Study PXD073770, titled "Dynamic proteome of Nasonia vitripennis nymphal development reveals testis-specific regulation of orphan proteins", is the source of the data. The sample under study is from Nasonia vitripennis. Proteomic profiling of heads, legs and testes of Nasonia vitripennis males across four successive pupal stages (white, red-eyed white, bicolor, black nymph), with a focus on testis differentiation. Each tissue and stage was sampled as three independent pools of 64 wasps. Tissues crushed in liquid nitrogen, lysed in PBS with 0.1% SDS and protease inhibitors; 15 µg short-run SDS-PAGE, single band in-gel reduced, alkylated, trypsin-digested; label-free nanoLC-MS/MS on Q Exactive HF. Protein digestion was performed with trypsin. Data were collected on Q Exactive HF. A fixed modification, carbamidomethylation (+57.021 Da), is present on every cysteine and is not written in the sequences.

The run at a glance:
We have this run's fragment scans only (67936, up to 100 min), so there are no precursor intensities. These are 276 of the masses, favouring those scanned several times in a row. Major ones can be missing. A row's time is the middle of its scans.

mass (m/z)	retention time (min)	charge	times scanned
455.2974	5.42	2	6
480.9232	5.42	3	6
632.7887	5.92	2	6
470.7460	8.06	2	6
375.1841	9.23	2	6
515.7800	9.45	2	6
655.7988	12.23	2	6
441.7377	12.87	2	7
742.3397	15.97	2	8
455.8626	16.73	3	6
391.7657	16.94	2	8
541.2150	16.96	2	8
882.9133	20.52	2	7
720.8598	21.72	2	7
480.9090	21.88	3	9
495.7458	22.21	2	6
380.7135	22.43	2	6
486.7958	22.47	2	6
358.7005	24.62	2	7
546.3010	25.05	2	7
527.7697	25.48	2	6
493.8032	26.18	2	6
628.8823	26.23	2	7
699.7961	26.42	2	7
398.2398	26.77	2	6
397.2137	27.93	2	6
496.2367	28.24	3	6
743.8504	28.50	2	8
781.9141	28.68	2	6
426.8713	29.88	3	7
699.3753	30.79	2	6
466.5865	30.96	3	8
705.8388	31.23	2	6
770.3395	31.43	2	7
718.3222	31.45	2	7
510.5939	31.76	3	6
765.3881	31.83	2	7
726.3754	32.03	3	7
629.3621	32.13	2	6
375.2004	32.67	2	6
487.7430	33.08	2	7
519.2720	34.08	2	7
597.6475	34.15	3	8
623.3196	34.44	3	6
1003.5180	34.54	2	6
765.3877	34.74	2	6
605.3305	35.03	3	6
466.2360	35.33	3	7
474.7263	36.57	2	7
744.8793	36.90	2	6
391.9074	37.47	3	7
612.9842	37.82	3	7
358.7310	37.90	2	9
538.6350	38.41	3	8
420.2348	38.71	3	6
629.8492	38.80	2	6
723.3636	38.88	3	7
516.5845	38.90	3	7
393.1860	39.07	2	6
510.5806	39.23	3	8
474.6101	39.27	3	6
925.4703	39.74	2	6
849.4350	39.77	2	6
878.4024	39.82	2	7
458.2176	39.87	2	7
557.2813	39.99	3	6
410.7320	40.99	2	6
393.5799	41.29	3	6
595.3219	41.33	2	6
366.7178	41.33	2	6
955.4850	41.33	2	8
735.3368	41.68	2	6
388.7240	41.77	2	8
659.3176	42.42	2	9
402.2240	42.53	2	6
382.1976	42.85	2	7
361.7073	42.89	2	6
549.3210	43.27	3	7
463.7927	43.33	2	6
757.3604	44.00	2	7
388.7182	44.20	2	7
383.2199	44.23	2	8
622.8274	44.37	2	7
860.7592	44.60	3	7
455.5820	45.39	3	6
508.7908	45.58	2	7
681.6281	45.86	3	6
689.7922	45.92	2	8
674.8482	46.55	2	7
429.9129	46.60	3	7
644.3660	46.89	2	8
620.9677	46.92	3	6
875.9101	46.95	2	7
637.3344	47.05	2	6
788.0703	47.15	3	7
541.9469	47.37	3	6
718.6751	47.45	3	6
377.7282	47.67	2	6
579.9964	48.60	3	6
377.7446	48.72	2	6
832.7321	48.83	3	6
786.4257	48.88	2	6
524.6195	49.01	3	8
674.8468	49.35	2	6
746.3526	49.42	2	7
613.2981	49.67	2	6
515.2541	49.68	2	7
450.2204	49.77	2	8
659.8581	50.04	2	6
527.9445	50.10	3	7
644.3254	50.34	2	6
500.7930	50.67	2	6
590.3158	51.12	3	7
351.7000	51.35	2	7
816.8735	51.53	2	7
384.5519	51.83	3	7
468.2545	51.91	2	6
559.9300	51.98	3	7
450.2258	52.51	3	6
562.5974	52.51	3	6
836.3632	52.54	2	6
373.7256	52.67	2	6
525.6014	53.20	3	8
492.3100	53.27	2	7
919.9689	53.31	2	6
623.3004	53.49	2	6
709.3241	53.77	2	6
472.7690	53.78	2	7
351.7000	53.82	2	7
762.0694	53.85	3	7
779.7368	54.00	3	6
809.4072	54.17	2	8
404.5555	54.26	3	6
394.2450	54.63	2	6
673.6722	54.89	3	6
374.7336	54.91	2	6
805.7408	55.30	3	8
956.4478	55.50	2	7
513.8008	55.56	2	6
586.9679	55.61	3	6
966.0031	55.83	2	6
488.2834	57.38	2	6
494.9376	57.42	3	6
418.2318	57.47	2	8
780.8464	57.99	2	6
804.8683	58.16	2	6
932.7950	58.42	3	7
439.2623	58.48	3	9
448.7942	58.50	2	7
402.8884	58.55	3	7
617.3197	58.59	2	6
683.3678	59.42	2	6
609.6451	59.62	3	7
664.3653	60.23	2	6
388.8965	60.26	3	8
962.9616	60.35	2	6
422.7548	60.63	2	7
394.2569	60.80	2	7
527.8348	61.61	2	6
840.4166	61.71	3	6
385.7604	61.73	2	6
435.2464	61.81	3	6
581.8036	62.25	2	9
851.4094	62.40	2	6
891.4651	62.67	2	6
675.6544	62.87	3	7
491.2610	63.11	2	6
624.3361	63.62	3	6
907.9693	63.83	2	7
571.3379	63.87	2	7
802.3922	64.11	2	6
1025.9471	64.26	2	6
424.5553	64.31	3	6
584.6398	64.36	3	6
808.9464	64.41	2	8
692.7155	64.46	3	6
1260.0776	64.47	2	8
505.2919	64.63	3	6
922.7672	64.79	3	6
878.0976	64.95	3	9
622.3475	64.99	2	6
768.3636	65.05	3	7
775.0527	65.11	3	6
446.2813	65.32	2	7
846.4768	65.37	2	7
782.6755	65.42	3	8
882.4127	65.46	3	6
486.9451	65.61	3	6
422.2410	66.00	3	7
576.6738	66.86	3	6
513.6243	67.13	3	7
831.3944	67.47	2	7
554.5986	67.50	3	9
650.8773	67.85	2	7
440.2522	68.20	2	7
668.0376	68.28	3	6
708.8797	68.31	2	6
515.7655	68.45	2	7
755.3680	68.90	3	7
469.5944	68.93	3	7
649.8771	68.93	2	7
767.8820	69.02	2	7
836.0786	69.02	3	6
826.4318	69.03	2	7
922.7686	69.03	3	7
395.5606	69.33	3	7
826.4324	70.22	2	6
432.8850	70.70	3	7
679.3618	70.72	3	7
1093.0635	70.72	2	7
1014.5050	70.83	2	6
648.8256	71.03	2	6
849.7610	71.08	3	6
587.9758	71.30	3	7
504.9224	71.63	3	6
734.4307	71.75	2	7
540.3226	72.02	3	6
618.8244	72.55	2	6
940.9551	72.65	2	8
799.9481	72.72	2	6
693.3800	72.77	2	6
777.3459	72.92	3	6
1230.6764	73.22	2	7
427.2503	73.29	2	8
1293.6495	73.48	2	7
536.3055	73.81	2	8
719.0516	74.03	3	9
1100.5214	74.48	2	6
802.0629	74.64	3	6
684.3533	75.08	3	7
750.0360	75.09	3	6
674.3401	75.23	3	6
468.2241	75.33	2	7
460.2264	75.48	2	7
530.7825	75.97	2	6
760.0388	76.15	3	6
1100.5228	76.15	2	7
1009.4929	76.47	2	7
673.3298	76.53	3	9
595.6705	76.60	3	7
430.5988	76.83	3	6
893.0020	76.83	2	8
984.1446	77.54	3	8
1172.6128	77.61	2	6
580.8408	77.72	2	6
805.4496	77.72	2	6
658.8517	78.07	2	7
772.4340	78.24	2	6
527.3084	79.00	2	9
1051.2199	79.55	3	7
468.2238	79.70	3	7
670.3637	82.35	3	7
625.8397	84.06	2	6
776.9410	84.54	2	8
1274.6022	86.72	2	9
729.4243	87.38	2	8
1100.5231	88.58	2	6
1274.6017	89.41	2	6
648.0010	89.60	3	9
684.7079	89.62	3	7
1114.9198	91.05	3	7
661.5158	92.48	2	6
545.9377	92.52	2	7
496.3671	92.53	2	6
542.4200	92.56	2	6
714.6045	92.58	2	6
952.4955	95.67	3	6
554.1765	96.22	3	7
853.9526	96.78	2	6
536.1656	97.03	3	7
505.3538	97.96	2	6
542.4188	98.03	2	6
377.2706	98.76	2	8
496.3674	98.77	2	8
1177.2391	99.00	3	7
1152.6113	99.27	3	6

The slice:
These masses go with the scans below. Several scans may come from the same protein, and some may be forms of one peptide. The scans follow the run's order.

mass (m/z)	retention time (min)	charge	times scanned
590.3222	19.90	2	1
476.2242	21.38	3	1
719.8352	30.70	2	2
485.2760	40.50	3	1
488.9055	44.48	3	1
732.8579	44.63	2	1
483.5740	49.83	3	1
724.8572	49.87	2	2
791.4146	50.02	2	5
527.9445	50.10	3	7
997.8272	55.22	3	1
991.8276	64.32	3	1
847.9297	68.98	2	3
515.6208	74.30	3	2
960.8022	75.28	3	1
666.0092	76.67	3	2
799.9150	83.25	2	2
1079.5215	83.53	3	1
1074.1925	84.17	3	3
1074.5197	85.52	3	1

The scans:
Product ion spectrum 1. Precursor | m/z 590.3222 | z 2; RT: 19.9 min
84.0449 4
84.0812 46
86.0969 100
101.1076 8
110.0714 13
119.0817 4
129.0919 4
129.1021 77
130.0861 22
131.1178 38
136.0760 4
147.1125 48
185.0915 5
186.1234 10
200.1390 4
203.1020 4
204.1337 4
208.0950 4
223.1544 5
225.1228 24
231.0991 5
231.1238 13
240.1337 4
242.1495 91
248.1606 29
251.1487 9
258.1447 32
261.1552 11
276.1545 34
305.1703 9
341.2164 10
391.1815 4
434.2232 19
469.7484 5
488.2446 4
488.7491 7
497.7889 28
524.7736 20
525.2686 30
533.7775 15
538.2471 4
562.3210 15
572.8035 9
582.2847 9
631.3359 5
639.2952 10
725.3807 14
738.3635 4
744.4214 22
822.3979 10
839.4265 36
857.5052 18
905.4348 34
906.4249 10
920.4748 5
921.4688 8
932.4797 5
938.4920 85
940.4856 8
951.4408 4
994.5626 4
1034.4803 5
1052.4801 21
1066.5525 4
Peptide candidates:
#1 IQVNYKGETK, probability 99%
Ions assigned: 84.0449 is immonium E-H2O | 84.0812 is immonium K-NH3 | 86.0969 is immonium L/I | 101.1076 is immonium K | 129.1021 is y_1-H2O | 130.0861 is y_1-NH3 | 136.0760 is immonium Y | 147.1125 is y_1 | 203.1020 is int. ET-CO | 225.1228 is b_2-NH3 | 231.0991 is int. ET | 242.1495 is b_2 | 248.1606 is y_2 | 341.2164 is b_3 | 434.2232 is y_4 | 469.7484 is y_8++ | 524.7736 is y_9-H2O++ | 525.2686 is y_9-NH3++ | 533.7775 is y_9++ | 562.3210 is y_5 | 725.3807 is y_6 | 822.3979 is y_7-NH3 | 839.4265 is y_7 | 920.4748 is y_8-H2O | 921.4688 is y_8-NH3 | 932.4797 is b_8 | 938.4920 is y_8 | 1066.5525 is y_9
Probable co-eluting peptide: GKHIIEQLGGK/2 at m/z 590.35, with 186.1234 is b_2 | 204.1337 is y_2 | 261.1552 is y_3 | 631.3359 is y_6 | 744.4214 is y_7 | 857.5052 is y_8 | 994.5626 is y_9

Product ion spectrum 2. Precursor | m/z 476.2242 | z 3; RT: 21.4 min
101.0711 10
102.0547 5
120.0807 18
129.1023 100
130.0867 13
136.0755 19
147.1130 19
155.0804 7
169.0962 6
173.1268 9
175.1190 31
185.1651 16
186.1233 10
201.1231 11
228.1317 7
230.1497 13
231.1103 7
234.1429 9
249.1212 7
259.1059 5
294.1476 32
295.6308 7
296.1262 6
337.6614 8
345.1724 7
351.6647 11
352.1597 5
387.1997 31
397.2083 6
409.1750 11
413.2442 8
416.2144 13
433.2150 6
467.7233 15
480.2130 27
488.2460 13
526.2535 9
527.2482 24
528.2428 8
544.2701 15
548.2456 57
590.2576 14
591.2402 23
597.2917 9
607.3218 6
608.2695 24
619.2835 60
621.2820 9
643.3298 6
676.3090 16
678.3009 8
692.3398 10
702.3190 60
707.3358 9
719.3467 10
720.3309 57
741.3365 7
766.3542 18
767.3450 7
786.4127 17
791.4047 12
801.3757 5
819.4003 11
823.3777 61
Peptide candidates:
#1 RFEDATVQADM(+15.99)K, probability 99%
Ions assigned: 101.0711 is immonium Q | 102.0547 is immonium E | 120.0807 is immonium F | 129.1023 is y_1-H2O | 130.0867 is y_1-NH3 | 147.1130 is y_1 | 173.1268 is int. TV-CO | 201.1231 is int. TV | 230.1497 is y_2-CH4SO | 294.1476 is y_2 | 295.6308 is y_5-H2O++ | 296.1262 is y_5-NH3++ | 351.6647 is b_6-H2O++ | 352.1597 is b_6-NH3++ | 409.1750 is y_3 | 416.2144 is y_4-CH4SO | 433.2150 is b_3 | 480.2130 is y_4 | 544.2701 is y_5-CH4SO | 548.2456 is b_4 | 590.2576 is y_5-H2O | 591.2402 is y_5-NH3 | 608.2695 is y_5 | 619.2835 is b_5 | 692.3398 is a_6 | 702.3190 is b_6-H2O | 707.3358 is y_6 | 720.3309 is b_6 | 791.4047 is a_7 | 819.4003 is b_7
Probable co-eluting peptide: KGFMTPDR/2 at m/z 476.24, with 175.1190 is y_1 | 186.1233 is b_2 | 387.1997 is y_3 | 488.2460 is y_4 | 766.3542 is y_6 | 823.3777 is y_7

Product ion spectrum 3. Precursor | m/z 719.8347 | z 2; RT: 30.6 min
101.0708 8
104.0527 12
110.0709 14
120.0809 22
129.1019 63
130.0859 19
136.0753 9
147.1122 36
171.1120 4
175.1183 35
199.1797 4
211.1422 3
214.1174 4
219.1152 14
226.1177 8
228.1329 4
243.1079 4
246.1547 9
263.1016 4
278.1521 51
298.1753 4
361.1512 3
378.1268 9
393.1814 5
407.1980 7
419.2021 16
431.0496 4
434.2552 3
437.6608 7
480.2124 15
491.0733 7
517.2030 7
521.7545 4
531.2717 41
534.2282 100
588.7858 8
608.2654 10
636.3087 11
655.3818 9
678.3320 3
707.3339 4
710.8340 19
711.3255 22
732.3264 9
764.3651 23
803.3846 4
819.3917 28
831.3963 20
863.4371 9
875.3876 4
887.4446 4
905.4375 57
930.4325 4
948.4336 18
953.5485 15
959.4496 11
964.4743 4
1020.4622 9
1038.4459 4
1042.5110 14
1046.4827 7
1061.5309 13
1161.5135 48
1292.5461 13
Peptide candidates:
#1 RFDDPTVQSDMK, probability 99%
Ions assigned: 101.0708 is immonium Q | 104.0527 is immonium M | 120.0809 is immonium F | 129.1019 is y_1-H2O | 130.0859 is y_1-NH3 | 147.1122 is y_1 | 228.1329 is int. VQ | 263.1016 is int. FD | 278.1521 is y_2 | 298.1753 is int. PTV | 378.1268 is int. FDD | 393.1814 is y_3 | 407.1980 is b_7-H2O++ | 419.2021 is b_3 | 480.2124 is y_4 | 517.2030 is b_4-NH3 | 534.2282 is b_4 | 608.2654 is y_5 | 707.3339 is y_6 | 710.8340 is prec-H2O++ | 711.3255 is prec-NH3++ | 732.3264 is b_6 | 831.3963 is b_7 | 905.4375 is y_8 | 959.4496 is b_8 | 1020.4622 is y_9 | 1046.4827 is b_9 | 1161.5135 is b_10 | 1292.5461 is b_11

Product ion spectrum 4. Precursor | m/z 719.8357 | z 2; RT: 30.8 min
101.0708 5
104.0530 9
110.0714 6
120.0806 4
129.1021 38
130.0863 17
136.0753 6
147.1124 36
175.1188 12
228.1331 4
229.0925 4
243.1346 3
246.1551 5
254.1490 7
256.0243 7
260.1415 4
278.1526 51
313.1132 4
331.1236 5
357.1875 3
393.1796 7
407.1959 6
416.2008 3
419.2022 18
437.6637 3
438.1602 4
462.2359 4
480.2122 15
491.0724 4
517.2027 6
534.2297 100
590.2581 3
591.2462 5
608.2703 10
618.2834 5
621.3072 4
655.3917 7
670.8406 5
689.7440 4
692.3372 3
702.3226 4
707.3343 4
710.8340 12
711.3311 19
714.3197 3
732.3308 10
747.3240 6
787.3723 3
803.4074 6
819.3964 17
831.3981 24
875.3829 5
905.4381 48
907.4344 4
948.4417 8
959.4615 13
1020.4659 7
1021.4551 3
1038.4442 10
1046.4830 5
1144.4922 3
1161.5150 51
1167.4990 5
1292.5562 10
Same precursor as scan 3 and at about the same time. The peaks in common include scan 3's y_1, y_2, y_3, y_4, y_5, y_6, y_8 and y_9.
Peptide candidates:
#1 RFDDPTVQSDMK, probability 99%
Ions assigned: 101.0708 is immonium Q | 104.0530 is immonium M | 120.0806 is immonium F | 129.1021 is y_1-H2O | 130.0863 is y_1-NH3 | 147.1124 is y_1 | 228.1331 is int. VQ | 260.1415 is y_2-H2O | 278.1526 is y_2 | 313.1132 is int. QSD-H2O | 331.1236 is int. QSD | 393.1796 is y_3 | 407.1959 is b_7-H2O++ | 416.2008 is b_7++ | 419.2022 is b_3 | 480.2122 is y_4 | 517.2027 is b_4-NH3 | 534.2297 is b_4 | 590.2581 is y_5-H2O | 591.2462 is y_5-NH3 | 608.2703 is y_5 | 707.3343 is y_6 | 710.8340 is prec-H2O++ | 711.3311 is prec-H2O++ iso1 | 714.3197 is b_6-H2O | 732.3308 is b_6 | 803.4074 is a_7 | 831.3981 is b_7 | 905.4381 is y_8 | 959.4615 is b_8 | 1020.4659 is y_9 | 1046.4830 is b_9 | 1144.4922 is b_10-NH3 | 1161.5150 is b_10 | 1292.5562 is b_11

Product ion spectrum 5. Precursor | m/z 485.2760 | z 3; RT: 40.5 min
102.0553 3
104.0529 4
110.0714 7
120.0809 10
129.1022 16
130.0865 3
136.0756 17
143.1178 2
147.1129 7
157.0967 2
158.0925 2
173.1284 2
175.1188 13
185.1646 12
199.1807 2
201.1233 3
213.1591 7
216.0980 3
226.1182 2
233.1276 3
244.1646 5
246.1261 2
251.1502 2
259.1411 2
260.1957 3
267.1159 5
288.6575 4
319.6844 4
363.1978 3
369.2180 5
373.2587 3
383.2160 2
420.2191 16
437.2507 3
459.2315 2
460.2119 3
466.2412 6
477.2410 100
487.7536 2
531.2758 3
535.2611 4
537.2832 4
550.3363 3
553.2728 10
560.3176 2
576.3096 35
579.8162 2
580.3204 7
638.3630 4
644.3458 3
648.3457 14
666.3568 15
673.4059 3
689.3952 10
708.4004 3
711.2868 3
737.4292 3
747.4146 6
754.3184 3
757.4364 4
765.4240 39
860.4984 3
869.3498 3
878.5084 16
Peptide candidates:
#1 SQIHSIVLVGGSTR, probability 99%
Ions assigned: 110.0714 is immonium H | 129.1022 is int. VG-CO | 157.0967 is int. VG | 158.0925 is y_1-NH3 | 173.1284 is int. SI-CO | 175.1188 is y_1 | 185.1646 is int. IV-CO | 201.1233 is int. SI | 213.1591 is int. IV | 216.0980 is b_2 | 251.1502 is int. IH | 259.1411 is y_2-NH3 | 288.6575 is y_6++ | 363.1978 is y_3 | 383.2160 is b_7++ | 420.2191 is y_4 | 437.2507 is int. HSIV | 459.2315 is y_5-H2O | 460.2119 is y_5-NH3 | 466.2412 is b_4 | 477.2410 is y_5 | 535.2611 is b_5-H2O | 553.2728 is b_5 | 576.3096 is y_6 | 638.3630 is a_6 | 648.3457 is b_6-H2O | 666.3568 is b_6 | 689.3952 is y_7 | 737.4292 is a_7 | 747.4146 is b_7-H2O | 765.4240 is b_7 | 860.4984 is b_8-H2O | 878.5084 is b_8

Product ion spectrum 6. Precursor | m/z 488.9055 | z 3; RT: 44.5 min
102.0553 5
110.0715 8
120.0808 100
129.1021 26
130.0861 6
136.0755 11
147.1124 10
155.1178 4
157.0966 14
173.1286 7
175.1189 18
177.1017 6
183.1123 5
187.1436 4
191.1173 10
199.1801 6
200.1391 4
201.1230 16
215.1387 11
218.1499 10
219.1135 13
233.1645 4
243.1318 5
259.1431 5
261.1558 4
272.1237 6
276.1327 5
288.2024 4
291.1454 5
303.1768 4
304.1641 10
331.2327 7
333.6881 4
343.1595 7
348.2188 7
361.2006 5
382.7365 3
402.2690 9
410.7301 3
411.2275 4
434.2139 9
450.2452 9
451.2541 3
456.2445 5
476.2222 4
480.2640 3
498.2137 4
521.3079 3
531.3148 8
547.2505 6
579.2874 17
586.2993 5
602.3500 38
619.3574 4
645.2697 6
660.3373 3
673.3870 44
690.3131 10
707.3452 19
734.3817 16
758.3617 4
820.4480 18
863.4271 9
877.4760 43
Peptide candidates:
#1 M(+15.99)VNHFIQEFQR, probability 99%
Ions assigned: 102.0553 is immonium E | 110.0715 is immonium H | 120.0808 is immonium F | 175.1189 is y_1 | 183.1123 is b_2-CH4SO | 219.1135 is a_2 | 303.1768 is y_2 | 434.2139 is b_4-CH4SO | 450.2452 is y_3 | 498.2137 is b_4 | 579.2874 is y_4 | 690.3131 is y_5-NH3 | 707.3452 is y_5 | 758.3617 is b_6

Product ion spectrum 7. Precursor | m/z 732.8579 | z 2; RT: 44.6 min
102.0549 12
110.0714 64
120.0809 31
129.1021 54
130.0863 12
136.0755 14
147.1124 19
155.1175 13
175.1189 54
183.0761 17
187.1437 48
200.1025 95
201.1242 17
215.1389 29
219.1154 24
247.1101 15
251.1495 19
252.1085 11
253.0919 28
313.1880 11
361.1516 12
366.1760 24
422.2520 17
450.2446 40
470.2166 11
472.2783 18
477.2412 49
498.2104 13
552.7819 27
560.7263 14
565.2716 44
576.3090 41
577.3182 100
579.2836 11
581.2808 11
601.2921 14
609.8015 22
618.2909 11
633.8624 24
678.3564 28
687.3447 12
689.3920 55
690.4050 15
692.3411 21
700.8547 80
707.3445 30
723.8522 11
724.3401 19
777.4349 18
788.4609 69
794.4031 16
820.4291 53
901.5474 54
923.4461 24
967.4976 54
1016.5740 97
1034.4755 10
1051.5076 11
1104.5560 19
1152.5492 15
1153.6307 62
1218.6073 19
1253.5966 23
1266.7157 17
Same neutral mass as scan 6, at another charge and at about the same time. Recurring here: that scan's b_4, y_1, y_3, y_4 and y_5.
Peptide candidates:
#1 M(+15.99)VNHFIQEFQR, probability 99%
Ions assigned: 102.0549 is immonium E | 110.0714 is immonium H | 120.0809 is immonium F | 175.1189 is y_1 | 219.1154 is a_2 | 247.1101 is b_2 | 361.1516 is b_3 | 450.2446 is y_3 | 470.2166 is a_4 | 498.2104 is b_4 | 552.7819 is y_8++ | 579.2836 is y_4 | 581.2808 is b_5-CH4SO | 601.2921 is y_9-NH3++ | 609.8015 is y_9++ | 700.8547 is prec-CH4SO++ | 707.3445 is y_5 | 723.8522 is prec-H2O++ | 724.3401 is prec-NH3++ | 820.4291 is y_6 | 967.4976 is y_7 | 1104.5560 is y_8 | 1218.6073 is y_9

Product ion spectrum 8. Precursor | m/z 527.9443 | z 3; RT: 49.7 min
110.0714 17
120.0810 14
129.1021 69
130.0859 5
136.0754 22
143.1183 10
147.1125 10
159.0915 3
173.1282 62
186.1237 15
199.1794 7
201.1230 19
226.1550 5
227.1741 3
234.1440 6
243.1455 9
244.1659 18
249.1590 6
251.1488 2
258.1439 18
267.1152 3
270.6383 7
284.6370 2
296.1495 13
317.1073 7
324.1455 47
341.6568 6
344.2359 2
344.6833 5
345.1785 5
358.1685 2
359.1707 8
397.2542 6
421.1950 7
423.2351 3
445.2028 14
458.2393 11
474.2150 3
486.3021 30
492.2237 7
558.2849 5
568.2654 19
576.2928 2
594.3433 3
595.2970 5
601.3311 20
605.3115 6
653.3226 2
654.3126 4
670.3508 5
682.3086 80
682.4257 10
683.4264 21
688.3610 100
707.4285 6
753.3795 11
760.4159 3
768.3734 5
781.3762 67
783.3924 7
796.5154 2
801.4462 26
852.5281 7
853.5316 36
Peptide candidates:
#1 HWPFNVISDGGKPK, probability 99%
Ions assigned: 110.0714 is immonium H | 120.0810 is immonium F | 129.1021 is y_1-H2O | 130.0859 is y_1-NH3 | 147.1125 is y_1 | 159.0915 is immonium W | 173.1282 is int. IS-CO | 186.1237 is int. GK | 201.1230 is int. IS | 226.1550 is y_2-H2O | 243.1455 is int. GGK | 244.1659 is y_2 | 284.6370 is b_4++ | 296.1495 is a_2 | 317.1073 is int. SDGG | 324.1455 is b_2 | 341.6568 is b_5++ | 344.6833 is y_7++ | 358.1685 is int. DGGK | 359.1707 is int. PFN | 421.1950 is b_3 | 458.2393 is int. PFNV | 486.3021 is y_5 | 568.2654 is b_4 | 601.3311 is y_6 | 654.3126 is a_5 | 670.3508 is y_7-H2O | 682.3086 is b_5 | 688.3610 is y_7 | 753.3795 is a_6 | 781.3762 is b_6 | 801.4462 is y_8

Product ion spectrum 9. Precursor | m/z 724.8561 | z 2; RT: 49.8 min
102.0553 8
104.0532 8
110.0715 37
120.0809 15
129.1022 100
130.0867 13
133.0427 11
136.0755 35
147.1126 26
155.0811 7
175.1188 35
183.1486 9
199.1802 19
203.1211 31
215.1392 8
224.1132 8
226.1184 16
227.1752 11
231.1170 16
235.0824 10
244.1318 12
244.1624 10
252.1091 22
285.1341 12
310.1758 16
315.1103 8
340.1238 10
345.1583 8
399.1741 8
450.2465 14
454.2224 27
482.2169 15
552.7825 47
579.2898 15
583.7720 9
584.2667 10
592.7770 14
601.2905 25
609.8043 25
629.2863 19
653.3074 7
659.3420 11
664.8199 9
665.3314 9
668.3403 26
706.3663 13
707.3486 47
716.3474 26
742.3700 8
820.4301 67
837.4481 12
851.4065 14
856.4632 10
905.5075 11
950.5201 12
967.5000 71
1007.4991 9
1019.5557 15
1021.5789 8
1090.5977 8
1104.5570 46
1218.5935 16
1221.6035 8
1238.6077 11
Compared with scan 6, this peptide measures about 16.00 Da lighter. Shared peaks include scan 6's y_1, y_3, y_4 and y_5. Shifted by that mass: that scan's b_4 to 482.2169, b_6 to 742.3700.
Peptide candidates:
#1 MVNHFIQEFQR, probability 99%
Ions assigned: 102.0553 is immonium E | 104.0532 is immonium M | 110.0715 is immonium H | 120.0809 is immonium F | 175.1188 is y_1 | 203.1211 is a_2 | 224.1132 is int. NH-CO | 231.1170 is b_2 | 252.1091 is int. NH | 285.1341 is int. HF | 345.1583 is b_3 | 399.1741 is int. NHF | 450.2465 is y_3 | 454.2224 is a_4 | 482.2169 is b_4 | 552.7825 is y_8++ | 579.2898 is y_4 | 601.2905 is y_9-NH3++ | 609.8043 is y_9++ | 629.2863 is b_5 | 659.3420 is y_10++ | 707.3486 is y_5 | 716.3474 is prec-NH3++ | 742.3700 is b_6 | 820.4301 is y_6 | 967.5000 is y_7 | 1104.5570 is y_8 | 1218.5935 is y_9

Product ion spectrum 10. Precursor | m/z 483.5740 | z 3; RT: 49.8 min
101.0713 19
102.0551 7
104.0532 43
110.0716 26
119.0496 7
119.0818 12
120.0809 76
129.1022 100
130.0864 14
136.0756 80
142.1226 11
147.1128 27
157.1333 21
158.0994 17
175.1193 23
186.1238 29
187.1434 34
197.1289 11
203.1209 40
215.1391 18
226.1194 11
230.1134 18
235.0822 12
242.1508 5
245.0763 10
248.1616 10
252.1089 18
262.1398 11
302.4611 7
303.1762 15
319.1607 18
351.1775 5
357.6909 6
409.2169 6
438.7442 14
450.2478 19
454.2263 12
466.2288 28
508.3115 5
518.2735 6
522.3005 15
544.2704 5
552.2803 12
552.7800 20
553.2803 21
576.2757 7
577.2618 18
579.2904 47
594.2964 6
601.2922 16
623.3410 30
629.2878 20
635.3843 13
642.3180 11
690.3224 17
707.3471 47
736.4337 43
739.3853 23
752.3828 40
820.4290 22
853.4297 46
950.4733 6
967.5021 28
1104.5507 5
Same neutral mass as scan 9, at another charge and at about the same time. The peaks in common include scan 9's y_1, y_3, y_4, y_5, y_6, y_7, y_8 and y_8++.
Peptide candidates:
#1 MVNHFIQEFQR, probability 99%
Ions assigned: 101.0713 is immonium Q | 102.0551 is immonium E | 104.0532 is immonium M | 110.0716 is immonium H | 120.0809 is immonium F | 175.1193 is y_1 | 203.1209 is a_2 | 303.1762 is y_2 | 351.1775 is int. VNH | 450.2478 is y_3 | 544.2704 is y_8-NH3++ | 552.7800 is y_8++ | 553.2803 is y_8++ iso1 | 579.2904 is y_4 | 601.2922 is y_9-NH3++ | 629.2878 is b_5 | 690.3224 is y_5-NH3 | 707.3471 is y_5 | 820.4290 is y_6 | 950.4733 is y_7-NH3 | 967.5021 is y_7 | 1104.5507 is y_8

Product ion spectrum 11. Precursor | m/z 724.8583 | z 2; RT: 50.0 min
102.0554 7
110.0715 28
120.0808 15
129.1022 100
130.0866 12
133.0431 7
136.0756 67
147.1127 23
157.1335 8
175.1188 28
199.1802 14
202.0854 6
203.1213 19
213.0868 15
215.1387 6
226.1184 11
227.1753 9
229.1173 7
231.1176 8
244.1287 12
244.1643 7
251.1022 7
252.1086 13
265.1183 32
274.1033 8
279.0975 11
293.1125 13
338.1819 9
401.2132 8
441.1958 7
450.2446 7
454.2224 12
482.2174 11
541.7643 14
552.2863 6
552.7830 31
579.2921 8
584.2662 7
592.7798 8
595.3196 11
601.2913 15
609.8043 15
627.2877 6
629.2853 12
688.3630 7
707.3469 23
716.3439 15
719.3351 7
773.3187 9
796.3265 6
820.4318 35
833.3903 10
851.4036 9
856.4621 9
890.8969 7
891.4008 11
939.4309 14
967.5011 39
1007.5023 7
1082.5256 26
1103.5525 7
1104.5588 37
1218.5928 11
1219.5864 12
The same neutral mass as scan 10, in a different charge state and at about the same time. Shared peaks include that scan's y_1, y_3, y_4, y_5, y_6, y_7, y_8 and y_8++.
Peptide candidates:
#1 MVNHFIQEFQR, probability 99%
Ions assigned: 102.0554 is immonium E | 110.0715 is immonium H | 120.0808 is immonium F | 175.1188 is y_1 | 203.1213 is a_2 | 231.1176 is b_2 | 450.2446 is y_3 | 454.2224 is a_4 | 482.2174 is b_4 | 552.7830 is y_8++ | 579.2921 is y_4 | 601.2913 is y_9-NH3++ | 609.8043 is y_9++ | 629.2853 is b_5 | 707.3469 is y_5 | 716.3439 is prec-NH3++ | 820.4318 is y_6 | 967.5011 is y_7 | 1104.5588 is y_8 | 1218.5928 is y_9 | 1219.5864 is y_9 iso1

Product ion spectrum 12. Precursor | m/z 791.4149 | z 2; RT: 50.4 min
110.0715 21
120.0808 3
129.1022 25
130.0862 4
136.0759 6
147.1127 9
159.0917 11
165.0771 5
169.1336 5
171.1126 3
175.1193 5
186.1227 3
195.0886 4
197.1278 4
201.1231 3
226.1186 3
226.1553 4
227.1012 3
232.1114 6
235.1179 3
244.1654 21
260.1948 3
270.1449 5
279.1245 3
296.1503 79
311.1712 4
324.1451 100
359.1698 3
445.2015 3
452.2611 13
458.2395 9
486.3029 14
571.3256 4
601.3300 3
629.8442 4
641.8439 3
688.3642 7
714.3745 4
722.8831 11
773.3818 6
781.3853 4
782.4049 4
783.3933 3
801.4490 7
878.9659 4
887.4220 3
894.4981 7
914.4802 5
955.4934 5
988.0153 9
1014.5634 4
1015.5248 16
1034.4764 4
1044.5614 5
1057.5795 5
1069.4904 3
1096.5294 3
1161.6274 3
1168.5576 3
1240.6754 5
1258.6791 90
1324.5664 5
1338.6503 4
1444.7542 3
The same neutral mass as scan 8, at another charge. Recurring here: that scan's b_2, b_6, y_1, y_2, y_5, y_6, y_7 and y_8.
Peptide candidates:
#1 HWPFNVISDGGKPK, probability 99%
Ions assigned: 110.0715 is immonium H | 120.0808 is immonium F | 129.1022 is y_1-H2O | 130.0862 is y_1-NH3 | 147.1127 is y_1 | 159.0917 is immonium W | 186.1227 is int. GK | 201.1231 is int. IS | 226.1553 is y_2-H2O | 244.1654 is y_2 | 296.1503 is a_2 | 324.1451 is b_2 | 359.1698 is int. PFN | 458.2395 is int. PFNV | 486.3029 is y_5 | 571.3256 is int. PFNVI | 601.3300 is y_6 | 629.8442 is y_12++ | 688.3642 is y_7 | 714.3745 is y_13-NH3++ | 722.8831 is y_13++ | 781.3853 is b_6 | 782.4049 is prec-H2O++ | 801.4490 is y_8 | 1014.5634 is y_10 | 1096.5294 is b_9 | 1161.6274 is y_11 | 1240.6754 is y_12-H2O | 1258.6791 is y_12 | 1338.6503 is b_12 | 1444.7542 is y_13

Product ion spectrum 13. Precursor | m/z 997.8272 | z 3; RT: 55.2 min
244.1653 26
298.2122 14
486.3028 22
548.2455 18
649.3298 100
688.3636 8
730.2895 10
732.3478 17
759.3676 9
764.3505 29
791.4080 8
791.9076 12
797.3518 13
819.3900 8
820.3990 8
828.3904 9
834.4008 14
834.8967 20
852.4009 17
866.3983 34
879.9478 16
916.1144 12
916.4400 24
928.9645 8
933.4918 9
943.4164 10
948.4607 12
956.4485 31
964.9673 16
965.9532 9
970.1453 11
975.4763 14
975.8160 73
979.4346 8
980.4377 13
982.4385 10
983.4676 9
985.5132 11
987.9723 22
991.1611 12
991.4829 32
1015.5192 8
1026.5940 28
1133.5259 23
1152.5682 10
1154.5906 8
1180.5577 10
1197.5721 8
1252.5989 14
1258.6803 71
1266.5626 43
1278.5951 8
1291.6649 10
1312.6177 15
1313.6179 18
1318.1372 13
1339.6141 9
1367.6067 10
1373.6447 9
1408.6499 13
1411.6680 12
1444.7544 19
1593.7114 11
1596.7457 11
Peptide candidates:
#1 RFEDATVQADM(+15.99)KHWPFNVISDGGKPK with an M+2 precursor, probability 90%
Ions assigned: 244.1653 is y_2 | 486.3028 is y_5 | 548.2455 is b_4 | 688.3636 is y_7 | 764.3505 is b_13-H2O++ | 791.4080 is y_14++ | 791.9076 is y_14++ iso1 | 819.3900 is b_7 | 820.3990 is b_7 iso1 | 866.3983 is b_14++ | 928.9645 is y_16++ | 991.1611 is prec-H2O+++ | 991.4829 is prec-NH3+++ | 1133.5259 is b_10 | 1252.5989 is b_21++ | 1258.6803 is y_12 | 1373.6447 is b_24++ | 1408.6499 is b_12 | 1444.7544 is y_13

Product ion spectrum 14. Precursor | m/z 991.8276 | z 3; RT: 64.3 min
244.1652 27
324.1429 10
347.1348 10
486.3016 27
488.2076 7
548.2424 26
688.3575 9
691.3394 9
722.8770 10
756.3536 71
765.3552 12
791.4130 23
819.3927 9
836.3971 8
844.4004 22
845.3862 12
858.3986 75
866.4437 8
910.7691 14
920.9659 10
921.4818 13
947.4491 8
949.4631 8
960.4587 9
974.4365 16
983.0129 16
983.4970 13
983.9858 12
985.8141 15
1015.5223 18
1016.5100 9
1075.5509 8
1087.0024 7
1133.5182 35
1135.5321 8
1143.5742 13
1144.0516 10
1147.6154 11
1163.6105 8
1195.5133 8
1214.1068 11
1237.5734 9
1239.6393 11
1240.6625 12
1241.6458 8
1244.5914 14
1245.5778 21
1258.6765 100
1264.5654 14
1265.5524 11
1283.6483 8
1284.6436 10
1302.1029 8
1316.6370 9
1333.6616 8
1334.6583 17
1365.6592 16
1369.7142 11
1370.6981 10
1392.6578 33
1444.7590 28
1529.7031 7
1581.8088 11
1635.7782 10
Relative to scan 12, this peptide measures about 1391.65 Da heavier. Shared peaks include that scan's y_2, y_5, y_7, y_12, y_13 and y_13++.
Peptide candidates:
#1 RFEDATVQADMKHWPFNVISDGGKPK, probability 90%
Ions assigned: 244.1652 is y_2 | 324.1429 is int. HW | 486.3016 is y_5 | 548.2424 is b_4 | 688.3575 is y_7 | 722.8770 is y_13++ | 756.3536 is b_13-H2O++ | 765.3552 is b_13++ | 791.4130 is y_14++ | 819.3927 is b_7 | 858.3986 is b_14++ | 920.9659 is y_16++ | 947.4491 is b_8 | 985.8141 is prec-H2O+++ | 1087.0024 is b_18++ | 1133.5182 is b_10 | 1143.5742 is b_19++ | 1240.6625 is y_12-H2O | 1241.6458 is y_12-NH3 | 1244.5914 is b_21++ | 1258.6765 is y_12 | 1264.5654 is b_11 | 1365.6592 is b_24++ | 1392.6578 is b_12 | 1444.7590 is y_13 | 1529.7031 is b_13 | 1581.8088 is y_14

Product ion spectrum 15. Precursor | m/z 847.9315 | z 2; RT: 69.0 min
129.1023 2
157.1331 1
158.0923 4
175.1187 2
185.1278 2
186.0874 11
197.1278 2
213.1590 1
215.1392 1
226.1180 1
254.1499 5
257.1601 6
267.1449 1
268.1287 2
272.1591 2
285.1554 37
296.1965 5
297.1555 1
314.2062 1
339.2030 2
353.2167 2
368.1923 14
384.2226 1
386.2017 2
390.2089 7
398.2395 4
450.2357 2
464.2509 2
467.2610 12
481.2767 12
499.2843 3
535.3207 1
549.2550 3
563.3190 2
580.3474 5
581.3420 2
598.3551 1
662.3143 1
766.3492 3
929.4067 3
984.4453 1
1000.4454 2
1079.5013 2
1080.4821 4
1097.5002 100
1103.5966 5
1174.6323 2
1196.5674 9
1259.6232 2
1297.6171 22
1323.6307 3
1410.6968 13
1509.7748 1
Peptide candidates:
#1 NAVITVPAYFNDSQR, probability 99%
Ions assigned: 158.0923 is a_2 | 175.1187 is y_1 | 186.0874 is b_2 | 197.1278 is int. VP | 213.1590 is int. VI | 215.1392 is int. IT | 257.1601 is a_3 | 267.1449 is b_3-H2O | 268.1287 is b_3-NH3 | 285.1554 is b_3 | 296.1965 is int. VIT-H2O | 314.2062 is int. VIT | 390.2089 is y_3 | 398.2395 is b_4 | 481.2767 is b_5-H2O | 499.2843 is b_5 | 549.2550 is y_9++ | 580.3474 is b_6-H2O | 598.3551 is b_6 | 766.3492 is y_6 | 929.4067 is y_7 | 1000.4454 is y_8 | 1080.4821 is y_9-NH3 | 1097.5002 is y_9 | 1196.5674 is y_10 | 1297.6171 is y_11 | 1410.6968 is y_12 | 1509.7748 is y_13

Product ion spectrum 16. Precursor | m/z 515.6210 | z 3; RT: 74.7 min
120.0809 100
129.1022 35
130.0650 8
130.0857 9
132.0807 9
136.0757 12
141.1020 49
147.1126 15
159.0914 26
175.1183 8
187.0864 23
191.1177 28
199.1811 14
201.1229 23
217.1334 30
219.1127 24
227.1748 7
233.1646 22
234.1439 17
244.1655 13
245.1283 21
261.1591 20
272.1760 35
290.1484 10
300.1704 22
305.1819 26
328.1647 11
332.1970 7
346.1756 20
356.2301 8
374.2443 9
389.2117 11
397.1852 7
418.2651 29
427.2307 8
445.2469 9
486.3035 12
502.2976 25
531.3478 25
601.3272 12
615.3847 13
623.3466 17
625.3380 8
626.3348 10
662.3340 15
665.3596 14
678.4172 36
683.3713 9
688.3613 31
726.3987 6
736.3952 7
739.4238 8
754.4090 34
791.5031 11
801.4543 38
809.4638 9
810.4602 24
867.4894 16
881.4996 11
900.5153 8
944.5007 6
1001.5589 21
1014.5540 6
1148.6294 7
Peptide candidates:
#1 LWPFTVISDGGKPK, probability 99%
Ions assigned: 120.0809 is immonium F | 129.1022 is y_1-H2O | 130.0857 is y_1-NH3 | 147.1126 is y_1 | 159.0914 is immonium W | 244.1655 is y_2 | 272.1760 is a_2 | 300.1704 is b_2 | 328.1647 is int. PFT-H2O | 346.1756 is int. PFT | 445.2469 is int. PFTV | 486.3035 is y_5 | 601.3272 is y_6 | 623.3466 is y_12++ | 688.3613 is y_7 | 726.3987 is b_6-H2O | 900.5153 is y_9 | 1001.5589 is y_10 | 1148.6294 is y_11
Probable co-eluting peptide: KLNPETALFIIASK/3 at m/z 515.64, with 234.1439 is y_2 | 305.1819 is y_3 | 356.2301 is b_3 | 418.2651 is y_4 | 531.3478 is y_5 | 678.4172 is y_6 | 683.3713 is b_6 | 754.4090 is b_7 | 791.5031 is y_7 | 867.4894 is b_8 | 1014.5540 is b_9

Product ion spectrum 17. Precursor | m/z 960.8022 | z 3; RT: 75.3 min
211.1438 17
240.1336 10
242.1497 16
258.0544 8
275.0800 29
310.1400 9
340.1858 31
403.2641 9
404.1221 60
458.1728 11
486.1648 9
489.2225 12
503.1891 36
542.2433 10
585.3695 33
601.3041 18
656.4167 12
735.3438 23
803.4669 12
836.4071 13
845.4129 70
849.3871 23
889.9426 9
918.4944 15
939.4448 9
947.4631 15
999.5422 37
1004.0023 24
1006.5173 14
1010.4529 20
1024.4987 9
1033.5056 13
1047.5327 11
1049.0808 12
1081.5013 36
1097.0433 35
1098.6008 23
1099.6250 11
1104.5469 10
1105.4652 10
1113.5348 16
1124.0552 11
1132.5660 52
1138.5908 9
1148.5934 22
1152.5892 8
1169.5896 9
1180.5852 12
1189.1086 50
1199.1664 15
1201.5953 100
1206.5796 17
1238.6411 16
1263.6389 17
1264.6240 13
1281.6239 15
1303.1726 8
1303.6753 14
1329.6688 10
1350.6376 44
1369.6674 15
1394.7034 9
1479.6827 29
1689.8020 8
Peptide candidates:
#1 CNEVIAWLDANQLAEKEEFTDKQK with an M+1 precursor, probability 99%
Ions assigned: 258.0544 is b_2-NH3 | 275.0800 is b_2 | 403.2641 is y_3 | 404.1221 is b_3 | 486.1648 is b_4-NH3 | 503.1891 is b_4 | 845.4129 is y_14-H2O++ | 889.9426 is y_15++ | 947.4631 is y_16++ | 1004.0023 is y_17++ | 1024.4987 is y_8 | 1097.0433 is y_18++ | 1124.0552 is y_19-NH3++ | 1132.5660 is y_19++ | 1152.5892 is y_9 | 1180.5852 is y_20-NH3++ | 1189.1086 is y_20++ | 1238.6411 is y_21++ | 1263.6389 is y_10-H2O | 1264.6240 is y_10-NH3 | 1281.6239 is y_10 | 1303.1726 is y_22++ | 1303.6753 is y_22++ iso1

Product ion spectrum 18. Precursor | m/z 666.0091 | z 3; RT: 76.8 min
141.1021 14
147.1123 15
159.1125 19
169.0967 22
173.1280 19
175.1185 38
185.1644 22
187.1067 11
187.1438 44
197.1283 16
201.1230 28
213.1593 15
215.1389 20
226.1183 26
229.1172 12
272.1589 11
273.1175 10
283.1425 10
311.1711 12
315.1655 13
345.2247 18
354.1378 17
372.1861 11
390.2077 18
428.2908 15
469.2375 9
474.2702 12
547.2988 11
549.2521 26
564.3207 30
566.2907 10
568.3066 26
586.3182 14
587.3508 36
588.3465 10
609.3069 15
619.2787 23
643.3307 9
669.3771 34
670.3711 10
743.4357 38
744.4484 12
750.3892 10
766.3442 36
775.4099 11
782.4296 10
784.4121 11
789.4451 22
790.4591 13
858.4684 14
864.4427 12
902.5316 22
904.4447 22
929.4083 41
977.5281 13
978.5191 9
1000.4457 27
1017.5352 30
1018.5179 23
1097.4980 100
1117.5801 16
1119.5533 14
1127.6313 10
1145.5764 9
Against scan 15, the neutral mass is about 301.16 Da heavier. The peaks in common include scan 15's y_1, y_3, y_6, y_7, y_8, y_9 and y_9++. Moved by the same mass: that scan's b_3 to 586.3182 (b_6 here).
Peptide candidates:
#1 TISNAVITVPAYFNDSQR, probability 99%
Ions assigned: 175.1185 is y_1 | 187.1438 is a_2 | 197.1283 is b_2-H2O | 215.1389 is b_2 | 273.1175 is int. SNA | 315.1655 is int. ISN | 372.1861 is int. SNAV | 390.2077 is y_3 | 469.2375 is b_5-H2O | 549.2521 is y_9++ | 568.3066 is b_6-H2O | 586.3182 is b_6 | 619.2787 is y_5 | 766.3442 is y_6 | 929.4083 is y_7 | 1000.4457 is y_8 | 1097.4980 is y_9

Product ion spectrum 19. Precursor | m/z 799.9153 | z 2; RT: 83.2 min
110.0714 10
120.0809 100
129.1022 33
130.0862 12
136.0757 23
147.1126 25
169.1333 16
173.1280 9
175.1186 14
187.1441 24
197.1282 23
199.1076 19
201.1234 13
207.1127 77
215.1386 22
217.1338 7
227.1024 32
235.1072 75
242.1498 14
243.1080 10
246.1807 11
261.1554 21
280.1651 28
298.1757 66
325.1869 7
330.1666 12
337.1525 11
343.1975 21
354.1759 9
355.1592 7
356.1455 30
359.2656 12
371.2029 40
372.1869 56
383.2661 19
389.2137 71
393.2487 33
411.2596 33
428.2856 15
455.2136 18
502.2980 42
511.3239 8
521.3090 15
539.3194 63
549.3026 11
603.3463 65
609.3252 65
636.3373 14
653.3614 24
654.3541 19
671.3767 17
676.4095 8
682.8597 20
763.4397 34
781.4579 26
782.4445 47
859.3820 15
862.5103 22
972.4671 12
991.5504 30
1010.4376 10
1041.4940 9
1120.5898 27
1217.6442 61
Peptide candidates:
#1 SFFPEEVSSMVLVK, probability 90%
Ions assigned: 120.0809 is immonium F | 129.1022 is y_1-H2O | 130.0862 is y_1-NH3 | 147.1126 is y_1 | 207.1127 is a_2 | 235.1072 is b_2 | 246.1807 is y_2 | 356.1455 is int. PEE | 359.2656 is y_3 | 455.2136 is int. PEEV | 609.3252 is y_11++ | 676.4095 is y_6 | 682.8597 is y_12++ | 763.4397 is y_7 | 862.5103 is y_8 | 991.5504 is y_9 | 1010.4376 is b_9 | 1120.5898 is y_10 | 1217.6442 is y_11

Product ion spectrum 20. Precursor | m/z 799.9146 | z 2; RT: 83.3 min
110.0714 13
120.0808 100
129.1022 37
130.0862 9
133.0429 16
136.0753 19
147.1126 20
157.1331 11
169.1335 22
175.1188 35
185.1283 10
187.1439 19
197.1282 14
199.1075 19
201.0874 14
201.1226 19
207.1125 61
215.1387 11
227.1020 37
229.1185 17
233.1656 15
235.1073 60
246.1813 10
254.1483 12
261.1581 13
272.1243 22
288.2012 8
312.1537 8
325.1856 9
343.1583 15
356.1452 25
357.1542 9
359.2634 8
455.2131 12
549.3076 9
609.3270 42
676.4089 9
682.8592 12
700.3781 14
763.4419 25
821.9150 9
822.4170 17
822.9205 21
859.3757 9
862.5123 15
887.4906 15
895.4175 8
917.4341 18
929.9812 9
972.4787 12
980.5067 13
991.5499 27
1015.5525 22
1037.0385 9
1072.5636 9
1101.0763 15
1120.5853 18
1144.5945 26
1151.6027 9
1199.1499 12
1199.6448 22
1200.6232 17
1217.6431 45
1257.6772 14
Same precursor as scan 19 and at about the same time. Recurring here: scan 19's y_6, y_7, y_8, y_9, y_10, y_11, y_11++ and y_12++.
Peptide candidates:
#1 SFFPEEVSSMVLVK, probability 90%
Ions assigned: 120.0808 is immonium F | 129.1022 is y_1-H2O | 130.0862 is y_1-NH3 | 147.1126 is y_1 | 199.1075 is int. PE-CO | 201.1226 is int. EV-CO | 207.1125 is a_2 | 227.1020 is int. PE | 229.1185 is int. EV | 235.1073 is b_2 | 246.1813 is y_2 | 356.1452 is int. PEE | 359.2634 is y_3 | 455.2131 is int. PEEV | 609.3270 is y_11++ | 676.4089 is y_6 | 682.8592 is y_12++ | 763.4419 is y_7 | 862.5123 is y_8 | 991.5499 is y_9 | 1120.5853 is y_10 | 1199.6448 is y_11-H2O | 1200.6232 is y_11-NH3 | 1217.6431 is y_11

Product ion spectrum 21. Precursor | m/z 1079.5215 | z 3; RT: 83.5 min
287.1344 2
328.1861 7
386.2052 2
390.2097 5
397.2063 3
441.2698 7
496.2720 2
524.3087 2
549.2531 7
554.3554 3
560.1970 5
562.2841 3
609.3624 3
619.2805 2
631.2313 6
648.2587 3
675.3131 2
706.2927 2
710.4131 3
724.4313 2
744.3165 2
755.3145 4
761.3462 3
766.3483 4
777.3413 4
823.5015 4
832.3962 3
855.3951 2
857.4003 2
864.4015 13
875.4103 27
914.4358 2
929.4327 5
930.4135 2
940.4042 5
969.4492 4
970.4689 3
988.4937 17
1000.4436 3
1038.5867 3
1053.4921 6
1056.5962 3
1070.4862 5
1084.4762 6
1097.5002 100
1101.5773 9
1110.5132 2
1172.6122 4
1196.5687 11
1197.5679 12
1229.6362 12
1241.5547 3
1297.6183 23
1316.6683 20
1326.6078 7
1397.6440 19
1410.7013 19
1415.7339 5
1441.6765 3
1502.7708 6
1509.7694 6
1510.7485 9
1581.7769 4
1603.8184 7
Compared with scan 15, the neutral mass is about 1541.69 Da heavier. The peaks in common include that scan's y_6, y_8, y_9, y_9++, y_10, y_11, y_12 and y_13.
Peptide candidates:
#1 M(+15.99)KETAEAYLGMTVTNAVITVPAYFNDSQR, probability 99%
Ions assigned: 287.1344 is int. TNA | 386.2052 is int. VTNA | 390.2097 is y_3 | 549.2531 is y_9++ | 619.2805 is y_5 | 766.3483 is y_6 | 777.3413 is b_7 | 855.3951 is b_16-H2O++ | 864.4015 is b_16++ | 940.4042 is b_8 | 1000.4436 is y_8 | 1053.4921 is b_9 | 1097.5002 is y_9 | 1110.5132 is b_10 | 1196.5687 is y_10 | 1197.5679 is y_10 iso1 | 1241.5547 is b_11 | 1297.6183 is y_11 | 1410.7013 is y_12 | 1441.6765 is b_13 | 1509.7694 is y_13

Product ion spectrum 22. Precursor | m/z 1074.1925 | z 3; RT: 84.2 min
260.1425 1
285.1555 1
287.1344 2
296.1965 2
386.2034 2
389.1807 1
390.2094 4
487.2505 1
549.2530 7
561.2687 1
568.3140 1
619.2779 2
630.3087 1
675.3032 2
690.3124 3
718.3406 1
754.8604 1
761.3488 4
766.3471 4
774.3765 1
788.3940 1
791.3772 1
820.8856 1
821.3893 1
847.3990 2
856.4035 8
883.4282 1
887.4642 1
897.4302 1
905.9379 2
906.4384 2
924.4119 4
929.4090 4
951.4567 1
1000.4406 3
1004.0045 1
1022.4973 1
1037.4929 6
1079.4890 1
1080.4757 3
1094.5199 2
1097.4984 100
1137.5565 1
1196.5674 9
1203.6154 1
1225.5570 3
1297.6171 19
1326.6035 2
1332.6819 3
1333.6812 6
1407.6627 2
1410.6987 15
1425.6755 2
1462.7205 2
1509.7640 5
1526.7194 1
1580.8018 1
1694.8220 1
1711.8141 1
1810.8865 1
Against scan 21, this peptide measures about 15.99 Da lighter. The peaks in common include scan 21's y_6, y_8, y_9, y_9++, y_10, y_11, y_12 and y_13. Moved by the same mass: that scan's b_7 to 761.3488, b_8 to 924.4119, b_9 to 1037.4929, b_10 to 1094.5199, b_11 to 1225.5570.
Peptide candidates:
#1 MKETAEAYLGMTVTNAVITVPAYFNDSQR, probability 99%
Ions assigned: 260.1425 is b_2 | 285.1555 is int. NAV | 287.1344 is int. TNA | 386.2034 is int. VTNA | 389.1807 is b_3 | 390.2094 is y_3 | 549.2530 is y_9++ | 561.2687 is b_5 | 619.2779 is y_5 | 690.3124 is b_6 | 754.8604 is b_14-H2O++ | 761.3488 is b_7 | 766.3471 is y_6 | 820.8856 is b_15++ | 821.3893 is b_15++ iso1 | 847.3990 is b_16-H2O++ | 856.4035 is b_16++ | 897.4302 is b_17-NH3++ | 905.9379 is b_17++ | 906.4384 is b_17++ iso1 | 924.4119 is b_8 | 929.4090 is y_7 | 1000.4406 is y_8 | 1004.0045 is b_19-H2O++ | 1037.4929 is b_9 | 1079.4890 is y_9-H2O | 1080.4757 is y_9-NH3 | 1094.5199 is b_10 | 1097.4984 is y_9 | 1196.5674 is y_10 | 1225.5570 is b_11 | 1297.6171 is y_11 | 1326.6035 is b_12 | 1407.6627 is b_13-H2O | 1410.6987 is y_12 | 1425.6755 is b_13 | 1509.7640 is y_13 | 1526.7194 is b_14 | 1580.8018 is y_14 | 1711.8141 is b_16

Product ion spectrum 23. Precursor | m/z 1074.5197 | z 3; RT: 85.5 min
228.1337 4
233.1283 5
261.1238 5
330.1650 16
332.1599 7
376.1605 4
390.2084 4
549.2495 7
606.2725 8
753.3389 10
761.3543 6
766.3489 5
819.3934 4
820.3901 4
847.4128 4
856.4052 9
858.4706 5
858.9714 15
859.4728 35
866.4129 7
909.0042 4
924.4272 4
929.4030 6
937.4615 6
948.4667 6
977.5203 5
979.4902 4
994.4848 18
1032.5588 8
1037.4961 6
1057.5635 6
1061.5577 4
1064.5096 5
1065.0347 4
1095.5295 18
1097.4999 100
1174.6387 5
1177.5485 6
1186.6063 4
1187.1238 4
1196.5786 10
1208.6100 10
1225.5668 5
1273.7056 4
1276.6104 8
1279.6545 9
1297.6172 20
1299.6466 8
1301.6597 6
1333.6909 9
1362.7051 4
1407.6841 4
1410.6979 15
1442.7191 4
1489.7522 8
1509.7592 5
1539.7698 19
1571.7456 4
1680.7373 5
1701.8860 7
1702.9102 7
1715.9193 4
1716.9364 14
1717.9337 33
Peptide candidates:
#1 MKETAEAYLGMTVTNAVITVPAYFNDSQR with an M+1 precursor, probability 60%
#2 MKETAEAYLGMTVTN(+0.98)AVITVPAYFNDSQR, probability 25%
#3 something else, probability 15%
The 1 Da shift has two readings: isotope or deamidation.
Ions assigned (first sequence): 332.1599 is int. PAY | 390.2084 is y_3 | 549.2495 is y_9++ | 761.3543 is b_7 | 766.3489 is y_6 | 847.4128 is b_16-H2O++ | 856.4052 is b_16++ | 924.4272 is b_8 | 929.4030 is y_7 | 1037.4961 is b_9 | 1097.4999 is y_9 | 1196.5786 is y_10 | 1225.5668 is b_11 | 1297.6172 is y_11 | 1301.6597 is b_24++ | 1407.6841 is b_13-H2O | 1410.6979 is y_12 | 1509.7592 is y_13

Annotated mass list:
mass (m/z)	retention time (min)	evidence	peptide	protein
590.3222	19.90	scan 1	IQVNYKGETK	a variant or close relative of Heat shock 70 kDa protein cognate 4 (A0A7M6UWG2)
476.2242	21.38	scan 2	RFEDATVQADM(+15.99)K	Heat shock 70 kDa protein cognate 4 (A0A7M6UWG2)
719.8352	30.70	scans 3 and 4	RFDDPTVQSDMK	a variant or close relative of Heat shock 70 kDa protein cognate 4 (A0A7M6UWG2)
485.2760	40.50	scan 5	SQIHSIVLVGGSTR	a variant or close relative of Heat shock 70 kDa protein cognate 4 (A0A7M6UWG2)
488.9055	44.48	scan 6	M(+15.99)VNHFIQEFQR	a variant or close relative of Heat shock 70 kDa protein cognate 4 (A0A7M6UWG2)
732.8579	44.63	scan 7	M(+15.99)VNHFIQEFQR	a variant or close relative of Heat shock 70 kDa protein cognate 4 (A0A7M6UWG2)
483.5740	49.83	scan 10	MVNHFIQEFQR	a variant or close relative of Heat shock 70 kDa protein cognate 4 (A0A7M6UWG2)
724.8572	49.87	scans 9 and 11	MVNHFIQEFQR	a variant or close relative of Heat shock 70 kDa protein cognate 4 (A0A7M6UWG2)
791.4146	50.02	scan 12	HWPFNVISDGGKPK	Heat shock 70 kDa protein cognate 4 (A0A7M6UWG2)
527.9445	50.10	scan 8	HWPFNVISDGGKPK	Heat shock 70 kDa protein cognate 4 (A0A7M6UWG2)
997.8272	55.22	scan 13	RFEDATVQADM(+15.99)KHWPFNVISDGGKPK with an M+2 precursor	Heat shock 70 kDa protein cognate 4 (A0A7M6UWG2)
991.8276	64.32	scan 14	RFEDATVQADMKHWPFNVISDGGKPK	Heat shock 70 kDa protein cognate 4 (A0A7M6UWG2)
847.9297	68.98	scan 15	NAVITVPAYFNDSQR	Heat shock 70 kDa protein cognate 4 (A0A7M6UWG2)
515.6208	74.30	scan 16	LWPFTVISDGGKPK	a variant or close relative of Heat shock 70 kDa protein cognate 4 (A0A7M6UWG2)
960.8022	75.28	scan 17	CNEVIAWLDANQLAEKEEFTDKQK with an M+1 precursor	a variant or close relative of Heat shock 70 kDa protein cognate 4 (A0A7M6UWG2)
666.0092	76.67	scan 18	TISNAVITVPAYFNDSQR	a variant or close relative of Heat shock 70 kDa protein cognate 4 (A0A7M6UWG2)
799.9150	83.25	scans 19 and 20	SFFPEEVSSMVLVK	a variant or close relative of Heat shock 70 kDa protein cognate 4 (A0A7M6UWG2)
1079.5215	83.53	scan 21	M(+15.99)KETAEAYLGMTVTNAVITVPAYFNDSQR	Heat shock 70 kDa protein cognate 4 (A0A7M6UWG2)
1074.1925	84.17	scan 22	MKETAEAYLGMTVTNAVITVPAYFNDSQR	Heat shock 70 kDa protein cognate 4 (A0A7M6UWG2)
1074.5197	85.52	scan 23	MKETAEAYLGMTVTNAVITVPAYFNDSQR with an M+1 precursor (uncertain)	Heat shock 70 kDa protein cognate 4 (A0A7M6UWG2)

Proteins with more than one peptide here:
- Scans 1, 2, 3, 4, 5, 6, 7, 8, 9, 10, 11, 12, 13, 14, 15, 16, 17, 18, 19, 20, 21, 22 and 23: 13 peptides of Heat shock 70 kDa protein cognate 4 (100114493, A0A7M6UWG2) or of its close relatives.